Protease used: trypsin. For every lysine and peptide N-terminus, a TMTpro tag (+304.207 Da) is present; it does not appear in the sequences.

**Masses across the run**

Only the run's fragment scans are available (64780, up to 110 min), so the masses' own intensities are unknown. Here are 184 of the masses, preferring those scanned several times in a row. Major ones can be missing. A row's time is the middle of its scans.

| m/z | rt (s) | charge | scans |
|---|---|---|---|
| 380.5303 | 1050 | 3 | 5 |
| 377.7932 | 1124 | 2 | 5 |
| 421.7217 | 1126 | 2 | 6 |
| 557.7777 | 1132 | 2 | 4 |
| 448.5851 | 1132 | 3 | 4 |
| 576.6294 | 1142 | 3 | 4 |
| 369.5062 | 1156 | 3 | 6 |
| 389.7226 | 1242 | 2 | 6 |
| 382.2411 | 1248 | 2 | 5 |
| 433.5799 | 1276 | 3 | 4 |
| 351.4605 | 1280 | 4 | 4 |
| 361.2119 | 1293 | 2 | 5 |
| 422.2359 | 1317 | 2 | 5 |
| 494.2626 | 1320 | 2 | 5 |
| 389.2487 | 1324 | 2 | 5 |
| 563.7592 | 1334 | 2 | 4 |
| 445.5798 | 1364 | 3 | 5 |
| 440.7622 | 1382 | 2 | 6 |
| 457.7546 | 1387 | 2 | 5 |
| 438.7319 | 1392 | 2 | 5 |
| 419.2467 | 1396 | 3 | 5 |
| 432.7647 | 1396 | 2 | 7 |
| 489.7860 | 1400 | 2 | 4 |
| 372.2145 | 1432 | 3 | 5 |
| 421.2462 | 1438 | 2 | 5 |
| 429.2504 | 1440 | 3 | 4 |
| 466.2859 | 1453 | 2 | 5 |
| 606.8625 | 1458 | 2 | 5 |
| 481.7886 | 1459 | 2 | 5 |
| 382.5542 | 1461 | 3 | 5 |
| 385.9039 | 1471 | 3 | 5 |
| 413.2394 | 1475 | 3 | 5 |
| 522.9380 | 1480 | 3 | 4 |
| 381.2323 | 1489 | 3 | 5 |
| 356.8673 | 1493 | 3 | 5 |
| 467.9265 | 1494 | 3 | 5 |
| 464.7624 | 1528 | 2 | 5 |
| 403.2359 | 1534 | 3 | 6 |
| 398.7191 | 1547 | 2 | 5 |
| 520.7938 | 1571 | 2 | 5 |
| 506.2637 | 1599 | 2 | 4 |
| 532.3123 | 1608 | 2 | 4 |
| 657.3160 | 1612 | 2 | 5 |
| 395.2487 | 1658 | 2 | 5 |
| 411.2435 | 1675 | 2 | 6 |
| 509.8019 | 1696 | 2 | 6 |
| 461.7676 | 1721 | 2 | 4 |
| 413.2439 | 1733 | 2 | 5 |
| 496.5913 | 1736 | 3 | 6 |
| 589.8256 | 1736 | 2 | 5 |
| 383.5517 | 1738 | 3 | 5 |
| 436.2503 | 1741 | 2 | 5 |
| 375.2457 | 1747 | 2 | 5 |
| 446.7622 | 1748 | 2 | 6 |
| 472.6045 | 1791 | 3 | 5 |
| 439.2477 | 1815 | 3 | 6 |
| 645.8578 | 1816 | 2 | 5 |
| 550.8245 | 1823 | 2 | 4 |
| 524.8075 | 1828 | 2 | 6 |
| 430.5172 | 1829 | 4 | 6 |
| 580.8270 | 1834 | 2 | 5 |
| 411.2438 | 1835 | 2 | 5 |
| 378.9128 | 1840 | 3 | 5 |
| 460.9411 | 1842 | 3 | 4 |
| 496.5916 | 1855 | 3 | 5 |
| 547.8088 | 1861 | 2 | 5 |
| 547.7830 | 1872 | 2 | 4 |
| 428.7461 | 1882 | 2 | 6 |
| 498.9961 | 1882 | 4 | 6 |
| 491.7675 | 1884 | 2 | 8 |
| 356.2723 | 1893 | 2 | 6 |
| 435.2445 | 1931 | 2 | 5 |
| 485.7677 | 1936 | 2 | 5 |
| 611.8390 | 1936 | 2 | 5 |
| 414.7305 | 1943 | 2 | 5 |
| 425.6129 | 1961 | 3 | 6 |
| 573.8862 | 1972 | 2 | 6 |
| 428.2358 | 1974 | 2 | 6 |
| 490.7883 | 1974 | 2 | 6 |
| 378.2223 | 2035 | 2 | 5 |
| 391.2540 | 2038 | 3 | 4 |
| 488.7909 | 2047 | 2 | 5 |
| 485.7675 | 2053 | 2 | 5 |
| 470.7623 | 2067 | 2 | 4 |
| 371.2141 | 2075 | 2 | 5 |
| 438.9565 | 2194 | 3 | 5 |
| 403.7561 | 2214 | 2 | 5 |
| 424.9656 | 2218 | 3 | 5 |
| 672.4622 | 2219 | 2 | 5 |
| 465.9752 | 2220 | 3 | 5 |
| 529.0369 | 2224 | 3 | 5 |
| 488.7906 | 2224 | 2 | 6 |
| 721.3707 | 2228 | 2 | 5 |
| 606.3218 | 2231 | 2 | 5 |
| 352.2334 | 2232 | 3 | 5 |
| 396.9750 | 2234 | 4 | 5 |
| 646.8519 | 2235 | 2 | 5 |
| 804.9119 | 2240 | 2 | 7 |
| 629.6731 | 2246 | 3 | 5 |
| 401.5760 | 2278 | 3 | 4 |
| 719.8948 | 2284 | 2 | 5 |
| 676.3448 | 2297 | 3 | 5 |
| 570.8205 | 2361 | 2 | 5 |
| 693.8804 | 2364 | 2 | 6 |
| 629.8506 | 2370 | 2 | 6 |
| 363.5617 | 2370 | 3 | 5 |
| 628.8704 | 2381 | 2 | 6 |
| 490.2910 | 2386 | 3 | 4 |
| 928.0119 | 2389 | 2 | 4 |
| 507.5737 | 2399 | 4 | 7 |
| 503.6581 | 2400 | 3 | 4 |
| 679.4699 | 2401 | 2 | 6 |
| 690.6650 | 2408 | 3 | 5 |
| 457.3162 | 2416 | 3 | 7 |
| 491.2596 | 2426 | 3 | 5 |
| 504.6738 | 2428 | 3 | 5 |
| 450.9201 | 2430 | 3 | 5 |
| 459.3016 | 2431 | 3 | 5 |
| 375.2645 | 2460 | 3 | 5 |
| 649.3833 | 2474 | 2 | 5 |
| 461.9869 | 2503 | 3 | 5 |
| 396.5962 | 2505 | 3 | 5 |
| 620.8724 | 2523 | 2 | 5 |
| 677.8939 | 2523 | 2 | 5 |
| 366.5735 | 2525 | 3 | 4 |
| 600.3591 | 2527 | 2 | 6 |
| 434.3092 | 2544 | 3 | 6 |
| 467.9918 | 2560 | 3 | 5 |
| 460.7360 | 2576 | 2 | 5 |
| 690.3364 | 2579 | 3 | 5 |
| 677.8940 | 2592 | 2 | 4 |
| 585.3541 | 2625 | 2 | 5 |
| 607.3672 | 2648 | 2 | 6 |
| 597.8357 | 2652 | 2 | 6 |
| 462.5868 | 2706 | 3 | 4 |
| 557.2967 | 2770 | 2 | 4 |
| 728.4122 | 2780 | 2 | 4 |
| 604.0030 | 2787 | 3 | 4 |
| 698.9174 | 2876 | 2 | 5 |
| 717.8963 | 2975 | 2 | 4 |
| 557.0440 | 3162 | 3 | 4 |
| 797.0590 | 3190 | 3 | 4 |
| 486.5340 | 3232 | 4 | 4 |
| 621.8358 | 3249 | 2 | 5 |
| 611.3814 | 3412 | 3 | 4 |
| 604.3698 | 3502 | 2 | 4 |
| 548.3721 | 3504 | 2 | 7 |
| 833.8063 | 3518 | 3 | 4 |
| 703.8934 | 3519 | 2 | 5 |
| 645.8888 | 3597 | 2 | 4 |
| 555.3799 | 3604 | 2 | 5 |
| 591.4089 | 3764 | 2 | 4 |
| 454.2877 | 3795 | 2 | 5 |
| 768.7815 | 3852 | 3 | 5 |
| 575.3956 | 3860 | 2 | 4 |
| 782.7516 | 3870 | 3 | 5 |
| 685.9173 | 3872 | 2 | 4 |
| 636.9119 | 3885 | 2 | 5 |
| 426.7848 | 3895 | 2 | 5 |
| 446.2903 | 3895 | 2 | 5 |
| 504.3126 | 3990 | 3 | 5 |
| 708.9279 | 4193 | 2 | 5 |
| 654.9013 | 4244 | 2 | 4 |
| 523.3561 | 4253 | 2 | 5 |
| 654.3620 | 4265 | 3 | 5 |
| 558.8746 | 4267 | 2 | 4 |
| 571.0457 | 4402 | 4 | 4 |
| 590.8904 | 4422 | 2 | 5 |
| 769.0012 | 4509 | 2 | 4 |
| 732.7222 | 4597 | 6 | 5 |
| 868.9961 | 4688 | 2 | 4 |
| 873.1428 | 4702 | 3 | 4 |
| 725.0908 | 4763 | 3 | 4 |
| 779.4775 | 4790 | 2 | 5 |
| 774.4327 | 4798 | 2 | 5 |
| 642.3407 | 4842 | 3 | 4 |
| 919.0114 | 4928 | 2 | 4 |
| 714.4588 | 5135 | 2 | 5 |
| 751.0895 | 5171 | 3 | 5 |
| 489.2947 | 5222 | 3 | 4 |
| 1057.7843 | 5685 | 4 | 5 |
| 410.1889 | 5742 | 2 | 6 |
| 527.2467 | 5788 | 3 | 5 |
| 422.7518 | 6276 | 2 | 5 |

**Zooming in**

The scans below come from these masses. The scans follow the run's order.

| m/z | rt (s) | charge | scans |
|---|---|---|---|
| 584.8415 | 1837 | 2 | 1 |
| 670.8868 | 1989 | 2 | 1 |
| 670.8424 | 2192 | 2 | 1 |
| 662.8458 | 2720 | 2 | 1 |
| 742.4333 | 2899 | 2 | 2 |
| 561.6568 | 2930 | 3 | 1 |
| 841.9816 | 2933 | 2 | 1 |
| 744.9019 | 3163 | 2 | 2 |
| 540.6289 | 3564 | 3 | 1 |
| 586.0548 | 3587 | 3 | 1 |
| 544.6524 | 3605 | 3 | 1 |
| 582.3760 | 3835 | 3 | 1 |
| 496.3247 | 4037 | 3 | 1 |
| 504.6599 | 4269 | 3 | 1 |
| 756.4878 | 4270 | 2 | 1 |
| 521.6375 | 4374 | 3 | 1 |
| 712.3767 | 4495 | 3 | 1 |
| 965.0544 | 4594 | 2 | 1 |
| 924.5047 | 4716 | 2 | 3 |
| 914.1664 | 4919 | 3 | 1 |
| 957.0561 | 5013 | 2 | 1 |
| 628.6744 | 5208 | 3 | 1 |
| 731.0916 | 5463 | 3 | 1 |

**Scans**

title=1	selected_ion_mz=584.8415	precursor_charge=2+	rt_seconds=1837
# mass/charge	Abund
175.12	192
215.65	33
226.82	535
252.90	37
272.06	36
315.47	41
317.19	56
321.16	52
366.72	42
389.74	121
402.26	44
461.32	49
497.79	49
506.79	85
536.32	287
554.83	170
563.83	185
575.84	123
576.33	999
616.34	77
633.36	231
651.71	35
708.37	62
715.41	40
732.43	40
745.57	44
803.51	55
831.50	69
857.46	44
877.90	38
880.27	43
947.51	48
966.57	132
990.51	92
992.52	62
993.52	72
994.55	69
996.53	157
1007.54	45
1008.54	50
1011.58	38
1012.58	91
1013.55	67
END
Candidate: RGDVVYR
Match confidence: strong, 90%
Competing matches: none found
Explained peaks: 175.12 -> y1; 536.32 -> y4; 708.37 -> y6; 461.32 -> b1; 633.36 -> b3; 732.43 -> b4; 366.72 -> b4^2; 831.50 -> b5; 994.55 -> b6; 497.79 -> b6^2; 321.16 -> y2-NH3; 616.34 -> b3-NH3; 715.41 -> b4-NH3; 803.51 -> a5; 966.57 -> a6; 575.84 -> p-H2O^2; 576.33 -> p-NH3^2

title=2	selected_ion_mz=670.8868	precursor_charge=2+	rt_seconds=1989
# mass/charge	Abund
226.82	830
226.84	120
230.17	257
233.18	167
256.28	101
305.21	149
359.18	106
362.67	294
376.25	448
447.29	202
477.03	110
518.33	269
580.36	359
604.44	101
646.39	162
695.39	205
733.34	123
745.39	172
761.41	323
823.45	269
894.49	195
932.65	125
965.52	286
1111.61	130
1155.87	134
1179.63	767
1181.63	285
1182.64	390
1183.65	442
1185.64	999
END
Candidate: AAGAADEK
Match confidence: very weak, 20%
Competing matches: AAGADAEK [very weak, 10%]
These differ by one swap of neighbours.
Explained peaks, taking the likeliest candidate: 580.36 -> y2; 695.39 -> y3; 894.49 -> y6; 965.52 -> y7; 376.25 -> b1; 447.29 -> b2; 646.39 -> b5; 761.41 -> b6; 305.21 -> cleaved tag

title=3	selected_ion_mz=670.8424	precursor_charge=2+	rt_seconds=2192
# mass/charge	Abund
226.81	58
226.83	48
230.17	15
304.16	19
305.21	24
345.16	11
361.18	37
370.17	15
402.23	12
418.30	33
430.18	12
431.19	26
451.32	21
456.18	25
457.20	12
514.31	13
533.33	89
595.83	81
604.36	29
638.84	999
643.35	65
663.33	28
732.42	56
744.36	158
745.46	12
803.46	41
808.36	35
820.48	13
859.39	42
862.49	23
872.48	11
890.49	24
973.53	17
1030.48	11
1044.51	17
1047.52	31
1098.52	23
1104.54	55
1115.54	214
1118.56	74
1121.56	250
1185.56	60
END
Candidate: LDAQASM[+15.9949]ER
Match confidence: strong, 90%
Competing matches: none found
Explained peaks: 304.16 -> y2; 808.36 -> y7; 418.30 -> b1; 533.33 -> b2; 604.36 -> b3; 732.42 -> b4; 803.46 -> b5; 890.49 -> b6; 744.36 -> y7-CH4SO; 859.39 -> y8-CH4SO; 872.48 -> b6-H2O; 973.53 -> b7-CH4SO; 862.49 -> a6; 638.84 -> p-CH4SO^2; 305.21 -> cleaved tag

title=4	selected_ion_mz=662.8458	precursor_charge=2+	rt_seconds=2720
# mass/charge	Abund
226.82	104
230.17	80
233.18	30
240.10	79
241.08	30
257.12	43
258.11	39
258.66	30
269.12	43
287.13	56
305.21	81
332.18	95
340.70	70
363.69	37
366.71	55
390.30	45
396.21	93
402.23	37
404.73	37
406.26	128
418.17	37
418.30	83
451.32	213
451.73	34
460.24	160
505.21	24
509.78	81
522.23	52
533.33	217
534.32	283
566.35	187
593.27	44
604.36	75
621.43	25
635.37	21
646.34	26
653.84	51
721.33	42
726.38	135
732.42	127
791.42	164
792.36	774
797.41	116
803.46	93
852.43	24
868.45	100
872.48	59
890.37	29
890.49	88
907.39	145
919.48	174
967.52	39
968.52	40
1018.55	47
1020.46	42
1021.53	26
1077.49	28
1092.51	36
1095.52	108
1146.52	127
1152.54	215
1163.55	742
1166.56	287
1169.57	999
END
Compared with scan 3, this peptide measures about 15.99 Da lighter. Recurring here: that scan's b1, b2, b3, b4, b5 and b6. Moved by the same mass: that scan's y7 to 792.36.
Candidate: LDAQASMER
Match confidence: very strong, 99%
Competing matches: none found
Explained peaks: 522.23 -> y4; 593.27 -> y5; 721.33 -> y6; 792.36 -> y7; 907.39 -> y8; 418.30 -> b1; 533.33 -> b2; 604.36 -> b3; 732.42 -> b4; 803.46 -> b5; 890.49 -> b6; 1021.53 -> b7; 287.13 -> y2-NH3; 418.17 -> y3-NH3; 505.21 -> y4-NH3; 890.37 -> y8-NH3; 872.48 -> b6-H2O; 390.30 -> a1; 653.84 -> p-H2O^2; 305.21 -> cleaved tag

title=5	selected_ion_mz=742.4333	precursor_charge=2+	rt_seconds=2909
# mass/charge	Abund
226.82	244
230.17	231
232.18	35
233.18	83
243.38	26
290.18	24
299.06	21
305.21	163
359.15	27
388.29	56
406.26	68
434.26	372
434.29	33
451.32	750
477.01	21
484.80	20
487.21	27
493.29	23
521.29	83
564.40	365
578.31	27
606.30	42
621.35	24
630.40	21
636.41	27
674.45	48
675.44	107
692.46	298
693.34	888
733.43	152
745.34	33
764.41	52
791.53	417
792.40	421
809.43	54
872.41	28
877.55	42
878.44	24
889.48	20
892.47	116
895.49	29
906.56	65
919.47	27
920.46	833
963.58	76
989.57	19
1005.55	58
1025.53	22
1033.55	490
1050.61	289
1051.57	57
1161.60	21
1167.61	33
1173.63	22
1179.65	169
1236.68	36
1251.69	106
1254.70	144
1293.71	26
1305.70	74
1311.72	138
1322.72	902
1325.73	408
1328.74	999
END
Candidate: ESGDVQIK
Match confidence: very strong, 99%
Competing matches: none found
Explained peaks: 451.32 -> y1; 564.40 -> y2; 692.46 -> y3; 791.53 -> y4; 906.56 -> y5; 963.58 -> y6; 1050.61 -> y7; 434.26 -> b1; 521.29 -> b2; 578.31 -> b3; 693.34 -> b4; 792.40 -> b5; 920.46 -> b6; 1033.55 -> b7; 434.29 -> y1-NH3; 674.45 -> y3-H2O; 675.44 -> y3-NH3; 406.26 -> a1; 493.29 -> a2; 764.41 -> a5; 892.47 -> a6; 1005.55 -> a7; 733.43 -> p-H2O^2; 359.15 -> SGDV internal; 305.21 -> cleaved tag

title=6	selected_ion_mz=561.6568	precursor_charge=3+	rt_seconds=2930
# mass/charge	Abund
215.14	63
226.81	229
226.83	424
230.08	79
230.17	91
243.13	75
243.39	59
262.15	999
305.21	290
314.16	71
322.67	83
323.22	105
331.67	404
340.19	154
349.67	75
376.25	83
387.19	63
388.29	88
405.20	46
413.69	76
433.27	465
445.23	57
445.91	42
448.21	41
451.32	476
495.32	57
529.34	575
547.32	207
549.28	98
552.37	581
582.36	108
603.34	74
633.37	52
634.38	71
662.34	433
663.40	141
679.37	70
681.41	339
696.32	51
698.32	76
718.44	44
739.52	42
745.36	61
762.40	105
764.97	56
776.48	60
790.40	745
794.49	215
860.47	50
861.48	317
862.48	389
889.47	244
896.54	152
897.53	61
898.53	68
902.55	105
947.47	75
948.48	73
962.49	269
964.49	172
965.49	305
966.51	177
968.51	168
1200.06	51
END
Candidate: QNDQVLETK
Match confidence: very strong, 99%
Competing matches: none found
Explained peaks: 451.32 -> y1; 552.37 -> y2; 681.41 -> y3; 794.49 -> y4; 433.27 -> b1; 547.32 -> b2; 662.34 -> b3; 790.40 -> b4; 889.47 -> b5; 663.40 -> y3-H2O; 776.48 -> y4-H2O; 762.40 -> a4; 861.48 -> a5; 305.21 -> cleaved tag

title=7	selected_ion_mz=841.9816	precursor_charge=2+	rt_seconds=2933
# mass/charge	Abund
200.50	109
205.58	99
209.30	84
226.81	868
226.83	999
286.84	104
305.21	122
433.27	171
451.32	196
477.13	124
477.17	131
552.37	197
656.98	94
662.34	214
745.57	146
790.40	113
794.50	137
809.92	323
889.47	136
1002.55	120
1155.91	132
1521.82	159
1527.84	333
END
Same neutral mass as scan 6, at another charge and at about the same time. Shared peaks include that scan's b1, b3, b4, b5, y1, y2 and y4.
Candidate: QNDQVLETK
Match confidence: very strong, 99%
Competing matches: none found
Explained peaks: 451.32 -> y1; 552.37 -> y2; 794.50 -> y4; 433.27 -> b1; 662.34 -> b3; 790.40 -> b4; 889.47 -> b5; 1002.55 -> b6; 305.21 -> cleaved tag

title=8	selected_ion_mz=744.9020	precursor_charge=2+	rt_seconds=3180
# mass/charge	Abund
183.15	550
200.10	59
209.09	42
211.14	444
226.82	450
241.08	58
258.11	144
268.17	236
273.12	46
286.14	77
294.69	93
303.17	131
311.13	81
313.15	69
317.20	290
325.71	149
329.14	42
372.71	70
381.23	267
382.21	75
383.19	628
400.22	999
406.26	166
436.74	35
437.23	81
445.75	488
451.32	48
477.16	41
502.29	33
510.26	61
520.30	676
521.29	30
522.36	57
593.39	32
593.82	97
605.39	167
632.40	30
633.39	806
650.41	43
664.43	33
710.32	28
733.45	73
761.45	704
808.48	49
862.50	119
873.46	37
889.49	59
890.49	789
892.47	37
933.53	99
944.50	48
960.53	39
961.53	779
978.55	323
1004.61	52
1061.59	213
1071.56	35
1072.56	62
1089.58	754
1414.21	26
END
Candidate: TNLQEAQPLGN
Match confidence: very strong, 99%
Competing matches: none found
Explained peaks: 303.17 -> y3; 400.22 -> y4; 406.26 -> b1; 520.30 -> b2; 633.39 -> b3; 761.45 -> b4; 890.49 -> b5; 961.53 -> b6; 1089.58 -> b7; 286.14 -> y3-NH3; 382.21 -> y4-H2O; 383.19 -> y4-NH3; 502.29 -> b2-H2O; 873.46 -> b5-NH3; 944.50 -> b6-NH3; 1072.56 -> b7-NH3; 605.39 -> a3; 733.45 -> a4; 862.50 -> a5; 933.53 -> a6; 1061.59 -> a7; 183.15 -> PL-CO internal; 200.10 -> AQ internal; 211.14 -> PL internal; 258.11 -> QE internal; 268.17 -> PLG internal; 311.13 -> QEA-H2O internal; 329.14 -> QEA internal

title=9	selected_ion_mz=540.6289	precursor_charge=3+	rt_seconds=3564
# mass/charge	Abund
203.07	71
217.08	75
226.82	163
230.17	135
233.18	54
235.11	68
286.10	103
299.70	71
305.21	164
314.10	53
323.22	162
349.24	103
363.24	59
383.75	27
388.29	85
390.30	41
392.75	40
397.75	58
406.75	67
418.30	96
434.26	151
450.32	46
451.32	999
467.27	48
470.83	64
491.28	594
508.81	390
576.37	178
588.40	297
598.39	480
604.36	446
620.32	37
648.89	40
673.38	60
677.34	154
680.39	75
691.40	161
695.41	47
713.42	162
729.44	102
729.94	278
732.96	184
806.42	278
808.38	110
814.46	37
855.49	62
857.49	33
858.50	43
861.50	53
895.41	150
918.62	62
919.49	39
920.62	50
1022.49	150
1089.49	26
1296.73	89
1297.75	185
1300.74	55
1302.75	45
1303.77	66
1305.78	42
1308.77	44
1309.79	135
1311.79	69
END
Candidate: EGLSDTDFK
Match confidence: very strong, 99%
Competing matches: none found
Explained peaks: 451.32 -> y1; 598.39 -> y2; 299.70 -> y2^2; 713.42 -> y3; 814.46 -> y4; 434.26 -> b1; 491.28 -> b2; 604.36 -> b3; 691.40 -> b4; 806.42 -> b5; 1022.49 -> b7; 695.41 -> y3-H2O; 673.38 -> b4-H2O; 576.37 -> a3; 203.07 -> SD internal; 217.08 -> DT internal; 305.21 -> cleaved tag

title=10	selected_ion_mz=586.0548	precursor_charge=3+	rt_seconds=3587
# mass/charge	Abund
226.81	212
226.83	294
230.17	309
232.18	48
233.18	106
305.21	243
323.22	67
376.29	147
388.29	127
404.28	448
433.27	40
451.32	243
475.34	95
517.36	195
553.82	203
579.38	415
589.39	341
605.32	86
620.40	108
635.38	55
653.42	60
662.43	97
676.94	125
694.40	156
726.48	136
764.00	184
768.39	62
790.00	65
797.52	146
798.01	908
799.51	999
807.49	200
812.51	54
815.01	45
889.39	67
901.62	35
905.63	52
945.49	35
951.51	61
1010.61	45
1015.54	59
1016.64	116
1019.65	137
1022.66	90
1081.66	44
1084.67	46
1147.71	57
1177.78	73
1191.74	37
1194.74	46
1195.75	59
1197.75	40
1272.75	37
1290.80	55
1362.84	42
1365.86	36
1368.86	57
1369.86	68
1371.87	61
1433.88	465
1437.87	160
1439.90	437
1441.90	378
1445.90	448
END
Candidate: VIKLDQK
Match confidence: very strong, 99%
Competing matches: none found
Explained peaks: 451.32 -> y1; 579.38 -> y2; 694.40 -> y3; 807.49 -> y4; 620.40 -> y5^2; 676.94 -> y6^2; 404.28 -> b1; 517.36 -> b2; 475.34 -> b3^2; 1177.78 -> b5; 589.39 -> b5^2; 653.42 -> b6^2; 376.29 -> a1; 305.21 -> cleaved tag

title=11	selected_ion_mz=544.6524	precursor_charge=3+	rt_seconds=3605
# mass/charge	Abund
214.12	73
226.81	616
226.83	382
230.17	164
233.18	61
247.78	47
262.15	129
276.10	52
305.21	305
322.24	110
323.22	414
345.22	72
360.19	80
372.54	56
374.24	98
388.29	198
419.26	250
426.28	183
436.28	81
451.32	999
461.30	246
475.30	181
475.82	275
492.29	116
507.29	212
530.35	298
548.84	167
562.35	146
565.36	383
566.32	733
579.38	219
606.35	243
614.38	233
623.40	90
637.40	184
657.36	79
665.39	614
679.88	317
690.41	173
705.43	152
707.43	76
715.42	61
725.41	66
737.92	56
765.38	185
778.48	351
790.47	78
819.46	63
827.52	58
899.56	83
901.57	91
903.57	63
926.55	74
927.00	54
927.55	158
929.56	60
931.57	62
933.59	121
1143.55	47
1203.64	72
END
Candidate: NFVLM[+15.9949]QQK
Match confidence: very strong, 99%
Competing matches: none found
Explained peaks: 451.32 -> y1; 579.38 -> y2; 707.43 -> y3; 419.26 -> b1; 566.32 -> b2; 665.39 -> b3; 778.48 -> b4; 562.35 -> y2-NH3; 690.41 -> y3-NH3; 790.47 -> y4-CH4SO; 637.40 -> a3; 305.21 -> cleaved tag

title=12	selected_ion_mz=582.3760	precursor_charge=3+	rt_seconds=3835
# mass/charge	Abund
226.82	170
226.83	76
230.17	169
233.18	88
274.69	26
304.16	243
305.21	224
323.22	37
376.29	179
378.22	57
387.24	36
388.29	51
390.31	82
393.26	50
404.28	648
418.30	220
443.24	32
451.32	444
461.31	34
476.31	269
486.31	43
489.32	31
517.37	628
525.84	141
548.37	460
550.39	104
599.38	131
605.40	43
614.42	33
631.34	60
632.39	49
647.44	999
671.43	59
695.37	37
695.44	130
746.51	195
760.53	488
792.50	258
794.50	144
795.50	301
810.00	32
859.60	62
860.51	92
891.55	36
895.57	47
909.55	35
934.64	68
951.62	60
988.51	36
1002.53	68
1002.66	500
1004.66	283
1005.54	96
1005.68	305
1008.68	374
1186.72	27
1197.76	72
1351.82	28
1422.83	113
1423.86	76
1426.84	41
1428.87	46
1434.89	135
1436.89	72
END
Candidate: VKDVFPK
Match confidence: very strong, 99%
Competing matches: none found
Explained peaks: 451.32 -> y1; 548.37 -> y2; 274.69 -> y2^2; 695.44 -> y3; 794.50 -> y4; 909.55 -> y5; 671.43 -> y6^2; 404.28 -> b1; 951.62 -> b3; 476.31 -> b3^2; 525.84 -> b4^2; 1197.76 -> b5; 599.38 -> b5^2; 376.29 -> a1; 305.21 -> cleaved tag

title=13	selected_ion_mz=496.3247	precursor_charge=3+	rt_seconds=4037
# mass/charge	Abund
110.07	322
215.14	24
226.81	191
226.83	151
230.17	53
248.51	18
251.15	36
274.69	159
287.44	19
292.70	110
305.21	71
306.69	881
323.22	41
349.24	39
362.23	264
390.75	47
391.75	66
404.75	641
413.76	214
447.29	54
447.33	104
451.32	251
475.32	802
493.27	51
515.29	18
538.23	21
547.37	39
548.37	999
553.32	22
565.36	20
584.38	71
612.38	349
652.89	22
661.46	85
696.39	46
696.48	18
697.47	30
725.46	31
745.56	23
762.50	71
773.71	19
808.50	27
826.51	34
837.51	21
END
Candidate: GIHLTLPK
Match confidence: very strong, 99%
Competing matches: none found
Explained peaks: 451.32 -> y1; 548.37 -> y2; 274.69 -> y2^2; 661.46 -> y3; 762.50 -> y4; 362.23 -> b1; 475.32 -> b2; 612.38 -> b3; 306.69 -> b3^2; 725.46 -> b4; 826.51 -> b5; 413.76 -> b5^2; 808.50 -> b5-H2O; 404.75 -> b5-H2O^2; 584.38 -> a3; 697.47 -> a4; 215.14 -> LT internal; 251.15 -> IH internal; 110.07 -> imm H; 305.21 -> cleaved tag

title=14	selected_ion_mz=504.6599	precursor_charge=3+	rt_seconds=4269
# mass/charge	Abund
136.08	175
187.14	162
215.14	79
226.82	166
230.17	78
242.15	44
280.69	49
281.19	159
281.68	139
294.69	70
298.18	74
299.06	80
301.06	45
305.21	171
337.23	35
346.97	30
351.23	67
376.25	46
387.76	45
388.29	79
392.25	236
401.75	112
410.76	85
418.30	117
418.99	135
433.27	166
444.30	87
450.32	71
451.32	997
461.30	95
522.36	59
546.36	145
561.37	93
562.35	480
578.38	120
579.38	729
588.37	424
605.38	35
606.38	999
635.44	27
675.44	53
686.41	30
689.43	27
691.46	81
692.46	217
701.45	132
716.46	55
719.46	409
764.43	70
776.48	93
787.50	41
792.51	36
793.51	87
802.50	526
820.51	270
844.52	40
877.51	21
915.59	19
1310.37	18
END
Candidate: SLTLTLQK
Match confidence: very strong, 99%
Competing matches: none found
Explained peaks: 451.32 -> y1; 579.38 -> y2; 692.46 -> y3; 793.51 -> y4; 392.25 -> b1; 606.38 -> b3; 719.46 -> b4; 820.51 -> b5; 561.37 -> y2-H2O; 562.35 -> y2-NH3; 281.68 -> y2-NH3^2; 675.44 -> y3-NH3; 776.48 -> y4-NH3; 588.37 -> b3-H2O; 701.45 -> b4-H2O; 802.50 -> b5-H2O; 915.59 -> b6-H2O; 578.38 -> a3; 691.46 -> a4; 792.51 -> a5; 187.14 -> LT-CO internal; 215.14 -> LT internal; 242.15 -> LQ internal; 305.21 -> cleaved tag

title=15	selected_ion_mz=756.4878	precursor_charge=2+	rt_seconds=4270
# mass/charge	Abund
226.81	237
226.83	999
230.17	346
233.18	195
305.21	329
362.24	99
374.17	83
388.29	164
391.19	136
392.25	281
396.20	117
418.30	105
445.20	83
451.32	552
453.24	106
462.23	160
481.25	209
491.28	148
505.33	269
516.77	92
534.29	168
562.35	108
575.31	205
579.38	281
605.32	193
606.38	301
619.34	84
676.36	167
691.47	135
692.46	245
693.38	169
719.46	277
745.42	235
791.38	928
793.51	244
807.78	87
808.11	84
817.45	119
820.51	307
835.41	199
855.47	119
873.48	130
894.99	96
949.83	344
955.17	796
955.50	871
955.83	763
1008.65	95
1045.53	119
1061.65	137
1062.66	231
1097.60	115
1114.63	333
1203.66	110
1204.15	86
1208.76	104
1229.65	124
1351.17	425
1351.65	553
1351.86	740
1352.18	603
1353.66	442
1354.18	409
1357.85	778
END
Same neutral mass as scan 14, in a different charge state and at about the same time. Recurring here: that scan's b1, b3, b4, b5, y1, y2, y3 and y4.
Candidate: SLTLTLQK
Match confidence: very strong, 99%
Competing matches: none found
Explained peaks: 451.32 -> y1; 579.38 -> y2; 692.46 -> y3; 793.51 -> y4; 392.25 -> b1; 505.33 -> b2; 606.38 -> b3; 719.46 -> b4; 820.51 -> b5; 1061.65 -> b7; 562.35 -> y2-NH3; 691.47 -> a4; 305.21 -> cleaved tag

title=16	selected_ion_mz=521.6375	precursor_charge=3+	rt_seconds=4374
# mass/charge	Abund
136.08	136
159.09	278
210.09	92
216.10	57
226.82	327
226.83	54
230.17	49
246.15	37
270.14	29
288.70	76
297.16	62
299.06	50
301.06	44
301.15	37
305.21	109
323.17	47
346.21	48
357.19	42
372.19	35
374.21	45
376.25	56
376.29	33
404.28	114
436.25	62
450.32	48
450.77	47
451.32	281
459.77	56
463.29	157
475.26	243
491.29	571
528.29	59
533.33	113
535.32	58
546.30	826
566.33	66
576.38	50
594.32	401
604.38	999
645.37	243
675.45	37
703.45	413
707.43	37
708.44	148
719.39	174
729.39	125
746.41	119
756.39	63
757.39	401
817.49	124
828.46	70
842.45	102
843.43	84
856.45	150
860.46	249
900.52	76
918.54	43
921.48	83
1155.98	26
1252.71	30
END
Candidate: WLVNTVATQAR
Match confidence: very strong, 99%
Competing matches: none found
Explained peaks: 246.15 -> y2; 374.21 -> y3; 475.26 -> y4; 546.30 -> y5; 645.37 -> y6; 746.41 -> y7; 860.46 -> y8; 491.29 -> b1; 604.38 -> b2; 703.45 -> b3; 817.49 -> b4; 918.54 -> b5; 357.19 -> y3-NH3; 528.29 -> y5-H2O; 729.39 -> y7-NH3; 842.45 -> y8-H2O; 843.43 -> y8-NH3; 900.52 -> b5-H2O; 576.38 -> a2; 675.45 -> a3; 216.10 -> NT internal; 301.15 -> ATQ internal; 372.19 -> ATQA internal; 159.09 -> imm W; 305.21 -> cleaved tag

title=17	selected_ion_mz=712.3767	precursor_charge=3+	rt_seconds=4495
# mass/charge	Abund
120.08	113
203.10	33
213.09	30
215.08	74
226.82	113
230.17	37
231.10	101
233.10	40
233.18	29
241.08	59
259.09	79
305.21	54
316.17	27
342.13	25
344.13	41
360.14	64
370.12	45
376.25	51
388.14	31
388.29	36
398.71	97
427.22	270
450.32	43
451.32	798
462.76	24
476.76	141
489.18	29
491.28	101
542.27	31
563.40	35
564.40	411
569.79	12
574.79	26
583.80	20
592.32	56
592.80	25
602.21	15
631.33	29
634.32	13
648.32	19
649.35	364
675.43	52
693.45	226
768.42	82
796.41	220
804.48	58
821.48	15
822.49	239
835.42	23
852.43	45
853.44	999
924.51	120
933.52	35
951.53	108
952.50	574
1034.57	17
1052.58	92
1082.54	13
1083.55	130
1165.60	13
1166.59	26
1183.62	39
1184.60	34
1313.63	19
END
Candidate: ADTGFGVMTEEELK
Match confidence: very strong, 99%
Competing matches: none found
Explained peaks: 451.32 -> y1; 564.40 -> y2; 693.45 -> y3; 822.49 -> y4; 951.53 -> y5; 1052.58 -> y6; 1183.62 -> y7; 376.25 -> b1; 491.28 -> b2; 592.32 -> b3; 649.35 -> b4; 796.41 -> b5; 853.44 -> b6; 952.50 -> b7; 1083.55 -> b8; 1184.60 -> b9; 1313.63 -> b10; 675.43 -> y3-H2O; 804.48 -> y4-H2O; 933.52 -> y5-H2O; 1034.57 -> y6-H2O; 1165.60 -> y7-H2O; 583.80 -> y7-NH3^2; 631.33 -> b4-H2O; 835.42 -> b6-H2O; 1166.59 -> b9-H2O; 768.42 -> a5; 924.51 -> a7; 203.10 -> TE-CO internal; 213.09 -> TE-H2O internal; 215.08 -> MT-H2O internal; 231.10 -> TE internal; 233.10 -> MT internal; 241.08 -> EE-H2O internal; 259.09 -> EE internal; 342.13 -> TEE-H2O internal; 360.14 -> TEE internal; 370.12 -> EEE-H2O internal; 388.14 -> EEE internal; 489.18 -> TEEE internal; 120.08 -> imm F; 305.21 -> cleaved tag

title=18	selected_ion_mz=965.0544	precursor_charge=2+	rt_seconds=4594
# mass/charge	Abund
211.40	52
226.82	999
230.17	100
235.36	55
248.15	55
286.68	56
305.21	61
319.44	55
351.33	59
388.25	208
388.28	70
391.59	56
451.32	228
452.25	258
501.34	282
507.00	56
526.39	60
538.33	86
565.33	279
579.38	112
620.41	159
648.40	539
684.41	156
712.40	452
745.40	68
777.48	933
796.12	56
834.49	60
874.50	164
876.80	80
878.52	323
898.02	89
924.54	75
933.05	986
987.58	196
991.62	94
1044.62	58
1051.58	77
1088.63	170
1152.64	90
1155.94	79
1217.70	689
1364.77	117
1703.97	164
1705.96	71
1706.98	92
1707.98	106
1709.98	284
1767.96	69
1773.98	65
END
Candidate: M[+15.9949]LFPEITPTQK
Match confidence: very strong, 99%
Competing matches: none found
Explained peaks: 451.32 -> y1; 579.38 -> y2; 777.48 -> y4; 878.52 -> y5; 991.62 -> y6; 1217.70 -> y8; 1364.77 -> y9; 452.25 -> b1; 565.33 -> b2; 712.40 -> b3; 1051.58 -> b6; 1152.64 -> b7; 501.34 -> b2-CH4SO; 648.40 -> b3-CH4SO; 874.50 -> b5-CH4SO; 987.58 -> b6-CH4SO; 1088.63 -> b7-CH4SO; 684.41 -> a3; 933.05 -> p-CH4SO^2; 305.21 -> cleaved tag

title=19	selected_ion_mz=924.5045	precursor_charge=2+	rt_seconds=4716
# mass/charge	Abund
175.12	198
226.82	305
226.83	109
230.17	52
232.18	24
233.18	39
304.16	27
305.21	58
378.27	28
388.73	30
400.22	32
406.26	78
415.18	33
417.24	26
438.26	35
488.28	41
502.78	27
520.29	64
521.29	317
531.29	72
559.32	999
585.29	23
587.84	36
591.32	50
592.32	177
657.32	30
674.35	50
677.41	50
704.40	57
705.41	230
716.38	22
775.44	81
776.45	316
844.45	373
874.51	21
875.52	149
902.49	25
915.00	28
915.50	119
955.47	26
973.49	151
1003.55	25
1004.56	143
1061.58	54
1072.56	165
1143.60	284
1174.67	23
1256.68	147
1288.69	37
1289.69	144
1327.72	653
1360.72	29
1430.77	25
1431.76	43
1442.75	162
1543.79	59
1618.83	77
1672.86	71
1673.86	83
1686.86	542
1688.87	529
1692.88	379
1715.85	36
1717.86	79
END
Candidate: TDALAVEGLDAAIER
Match confidence: very strong, 99%
Competing matches: none found
Explained peaks: 175.12 -> y1; 304.16 -> y2; 417.24 -> y3; 488.28 -> y4; 559.32 -> y5; 674.35 -> y6; 844.45 -> y8; 973.49 -> y9; 1072.56 -> y10; 1143.60 -> y11; 1256.68 -> y12; 1327.72 -> y13; 1442.75 -> y14; 406.26 -> b1; 521.29 -> b2; 592.32 -> b3; 705.41 -> b4; 776.45 -> b5; 875.52 -> b6; 1004.56 -> b7; 1061.58 -> b8; 1174.67 -> b9; 1289.69 -> b10; 1360.72 -> b11; 1431.76 -> b12; 400.22 -> y3-NH3; 657.32 -> y6-NH3; 378.27 -> a1; 677.41 -> a4; 915.50 -> p-H2O^2; 415.18 -> EGLD internal; 305.21 -> cleaved tag

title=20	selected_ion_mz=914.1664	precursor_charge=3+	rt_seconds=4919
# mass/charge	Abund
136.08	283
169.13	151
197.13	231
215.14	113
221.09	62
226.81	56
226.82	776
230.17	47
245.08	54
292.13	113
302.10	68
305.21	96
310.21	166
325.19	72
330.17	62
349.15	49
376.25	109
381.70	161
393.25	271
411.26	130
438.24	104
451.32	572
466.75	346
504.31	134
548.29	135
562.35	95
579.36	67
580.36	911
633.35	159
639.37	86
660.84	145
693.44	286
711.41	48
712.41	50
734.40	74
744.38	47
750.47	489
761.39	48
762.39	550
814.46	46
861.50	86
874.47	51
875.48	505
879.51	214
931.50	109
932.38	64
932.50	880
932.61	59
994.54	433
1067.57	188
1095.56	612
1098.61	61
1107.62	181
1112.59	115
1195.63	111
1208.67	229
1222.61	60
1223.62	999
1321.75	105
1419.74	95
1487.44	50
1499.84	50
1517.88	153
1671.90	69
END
Candidate: AQEELGYQPVITLDEGIEK
Match confidence: very strong, 99%
Competing matches: none found
Explained peaks: 451.32 -> y1; 580.36 -> y2; 693.44 -> y3; 750.47 -> y4; 879.51 -> y5; 994.54 -> y6; 1107.62 -> y7; 1208.67 -> y8; 1321.75 -> y9; 1517.88 -> y11; 376.25 -> b1; 504.31 -> b2; 633.35 -> b3; 762.39 -> b4; 875.48 -> b5; 932.50 -> b6; 1095.56 -> b7; 1223.62 -> b8; 1419.74 -> b10; 562.35 -> y2-H2O; 861.50 -> y5-H2O; 814.46 -> y12-H2O^2; 744.38 -> b4-H2O; 734.40 -> a4; 1067.57 -> a7; 1195.63 -> a8; 169.13 -> PV-CO internal; 197.13 -> PV internal; 215.14 -> IT internal; 221.09 -> GY internal; 245.08 -> DE internal; 292.13 -> YQ internal; 302.10 -> DEG internal; 310.21 -> PVI internal; 325.19 -> QPV internal; 330.17 -> TLD internal; 349.15 -> GYQ internal; 411.26 -> PVIT internal; 639.37 -> PVITLD internal; 136.08 -> imm Y; 305.21 -> cleaved tag

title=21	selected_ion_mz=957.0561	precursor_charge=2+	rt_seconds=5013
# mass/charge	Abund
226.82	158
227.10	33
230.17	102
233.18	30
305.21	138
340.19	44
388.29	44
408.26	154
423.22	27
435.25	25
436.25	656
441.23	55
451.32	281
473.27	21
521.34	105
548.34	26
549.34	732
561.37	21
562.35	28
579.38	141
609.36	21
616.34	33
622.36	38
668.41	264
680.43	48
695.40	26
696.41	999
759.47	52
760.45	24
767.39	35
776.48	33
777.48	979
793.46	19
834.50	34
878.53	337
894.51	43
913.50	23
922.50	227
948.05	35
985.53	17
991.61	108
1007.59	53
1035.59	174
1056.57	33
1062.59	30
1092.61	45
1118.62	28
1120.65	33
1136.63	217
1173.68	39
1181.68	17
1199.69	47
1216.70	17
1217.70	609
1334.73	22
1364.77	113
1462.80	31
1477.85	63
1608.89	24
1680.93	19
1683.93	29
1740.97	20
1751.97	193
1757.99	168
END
Relative to scan 18, this peptide measures about 16.00 Da lighter. Shared peaks include scan 18's y1, y2, y4, y5, y6, y8 and y9. Shifted by that mass: that scan's b1 to 436.25, b2 to 549.34, b3 to 696.41, b6 to 1035.59, b7 to 1136.63.
Candidate: MLFPEITPTQK
Match confidence: very strong, 99%
Competing matches: none found
Explained peaks: 451.32 -> y1; 579.38 -> y2; 680.43 -> y3; 777.48 -> y4; 878.53 -> y5; 991.61 -> y6; 1120.65 -> y7; 1217.70 -> y8; 609.36 -> y8^2; 1364.77 -> y9; 1477.85 -> y10; 436.25 -> b1; 549.34 -> b2; 696.41 -> b3; 793.46 -> b4; 922.50 -> b5; 1035.59 -> b6; 1136.63 -> b7; 1334.73 -> b9; 1462.80 -> b10; 561.37 -> y2-H2O; 562.35 -> y2-NH3; 759.47 -> y4-H2O; 760.45 -> y4-NH3; 1199.69 -> y8-H2O; 1118.62 -> b7-H2O; 408.26 -> a1; 521.34 -> a2; 668.41 -> a3; 894.51 -> a5; 1007.59 -> a6; 948.05 -> p-H2O^2; 227.10 -> PE internal; 340.19 -> PEI internal; 441.23 -> PEIT internal; 305.21 -> cleaved tag

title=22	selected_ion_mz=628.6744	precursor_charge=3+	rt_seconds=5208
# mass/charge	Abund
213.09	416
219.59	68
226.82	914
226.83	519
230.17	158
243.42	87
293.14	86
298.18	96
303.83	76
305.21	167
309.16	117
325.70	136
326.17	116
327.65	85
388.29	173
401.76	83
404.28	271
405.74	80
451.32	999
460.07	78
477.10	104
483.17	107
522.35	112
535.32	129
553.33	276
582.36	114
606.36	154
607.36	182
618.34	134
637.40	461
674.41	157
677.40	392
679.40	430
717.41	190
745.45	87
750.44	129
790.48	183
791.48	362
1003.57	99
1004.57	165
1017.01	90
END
Candidate: no reliable match

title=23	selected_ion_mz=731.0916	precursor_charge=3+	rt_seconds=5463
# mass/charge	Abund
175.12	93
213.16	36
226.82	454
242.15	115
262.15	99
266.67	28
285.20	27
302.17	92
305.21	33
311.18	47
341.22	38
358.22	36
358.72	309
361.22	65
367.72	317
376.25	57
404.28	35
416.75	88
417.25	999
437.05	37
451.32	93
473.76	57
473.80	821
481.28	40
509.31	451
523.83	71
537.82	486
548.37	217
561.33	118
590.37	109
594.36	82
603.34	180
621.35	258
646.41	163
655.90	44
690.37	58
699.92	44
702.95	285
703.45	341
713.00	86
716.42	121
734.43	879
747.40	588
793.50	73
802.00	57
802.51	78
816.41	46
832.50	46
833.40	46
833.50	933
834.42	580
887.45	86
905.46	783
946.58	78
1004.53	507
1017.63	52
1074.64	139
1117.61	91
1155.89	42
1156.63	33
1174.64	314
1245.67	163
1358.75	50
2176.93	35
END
Candidate: ASASLVLAGLVASGETVVSR
Match confidence: very strong, 99%
Competing matches: none found
Explained peaks: 175.12 -> y1; 262.15 -> y2; 361.22 -> y3; 561.33 -> y5; 690.37 -> y6; 747.40 -> y7; 834.42 -> y8; 905.46 -> y9; 1004.53 -> y10; 1117.61 -> y11; 1174.64 -> y12; 1245.67 -> y13; 1358.75 -> y14; 376.25 -> b1; 621.35 -> b4; 734.43 -> b5; 833.50 -> b6; 946.58 -> b7; 1017.63 -> b8; 1074.64 -> b9; 816.41 -> y8-H2O; 887.45 -> y9-H2O; 1156.63 -> y12-H2O; 603.34 -> b4-H2O; 716.42 -> b5-H2O; 213.16 -> LV internal; 242.15 -> LAG internal; 341.22 -> VLAG internal; 305.21 -> cleaved tag

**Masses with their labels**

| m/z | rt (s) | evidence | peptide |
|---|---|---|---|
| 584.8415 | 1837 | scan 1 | RGDVVYR |
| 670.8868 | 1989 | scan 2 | AAGAADEK (only a guess) |
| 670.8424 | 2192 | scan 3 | LDAQASM[+15.9949]ER |
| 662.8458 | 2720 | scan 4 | LDAQASMER |
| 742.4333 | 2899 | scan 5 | ESGDVQIK |
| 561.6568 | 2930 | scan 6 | QNDQVLETK |
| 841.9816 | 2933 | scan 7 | QNDQVLETK |
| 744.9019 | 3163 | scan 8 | TNLQEAQPLGN |
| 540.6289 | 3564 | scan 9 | EGLSDTDFK |
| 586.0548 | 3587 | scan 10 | VIKLDQK |
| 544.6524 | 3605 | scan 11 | NFVLM[+15.9949]QQK |
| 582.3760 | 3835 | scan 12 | VKDVFPK |
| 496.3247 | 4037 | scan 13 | GIHLTLPK |
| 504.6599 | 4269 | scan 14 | SLTLTLQK |
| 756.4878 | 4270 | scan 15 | SLTLTLQK |
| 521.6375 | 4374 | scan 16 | WLVNTVATQAR |
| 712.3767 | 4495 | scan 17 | ADTGFGVMTEEELK |
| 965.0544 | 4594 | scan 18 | M[+15.9949]LFPEITPTQK |
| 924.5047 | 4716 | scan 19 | TDALAVEGLDAAIER |
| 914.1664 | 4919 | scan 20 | AQEELGYQPVITLDEGIEK |
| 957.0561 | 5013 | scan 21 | MLFPEITPTQK |
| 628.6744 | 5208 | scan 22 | not assigned |
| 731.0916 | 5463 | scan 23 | ASASLVLAGLVASGETVVSR |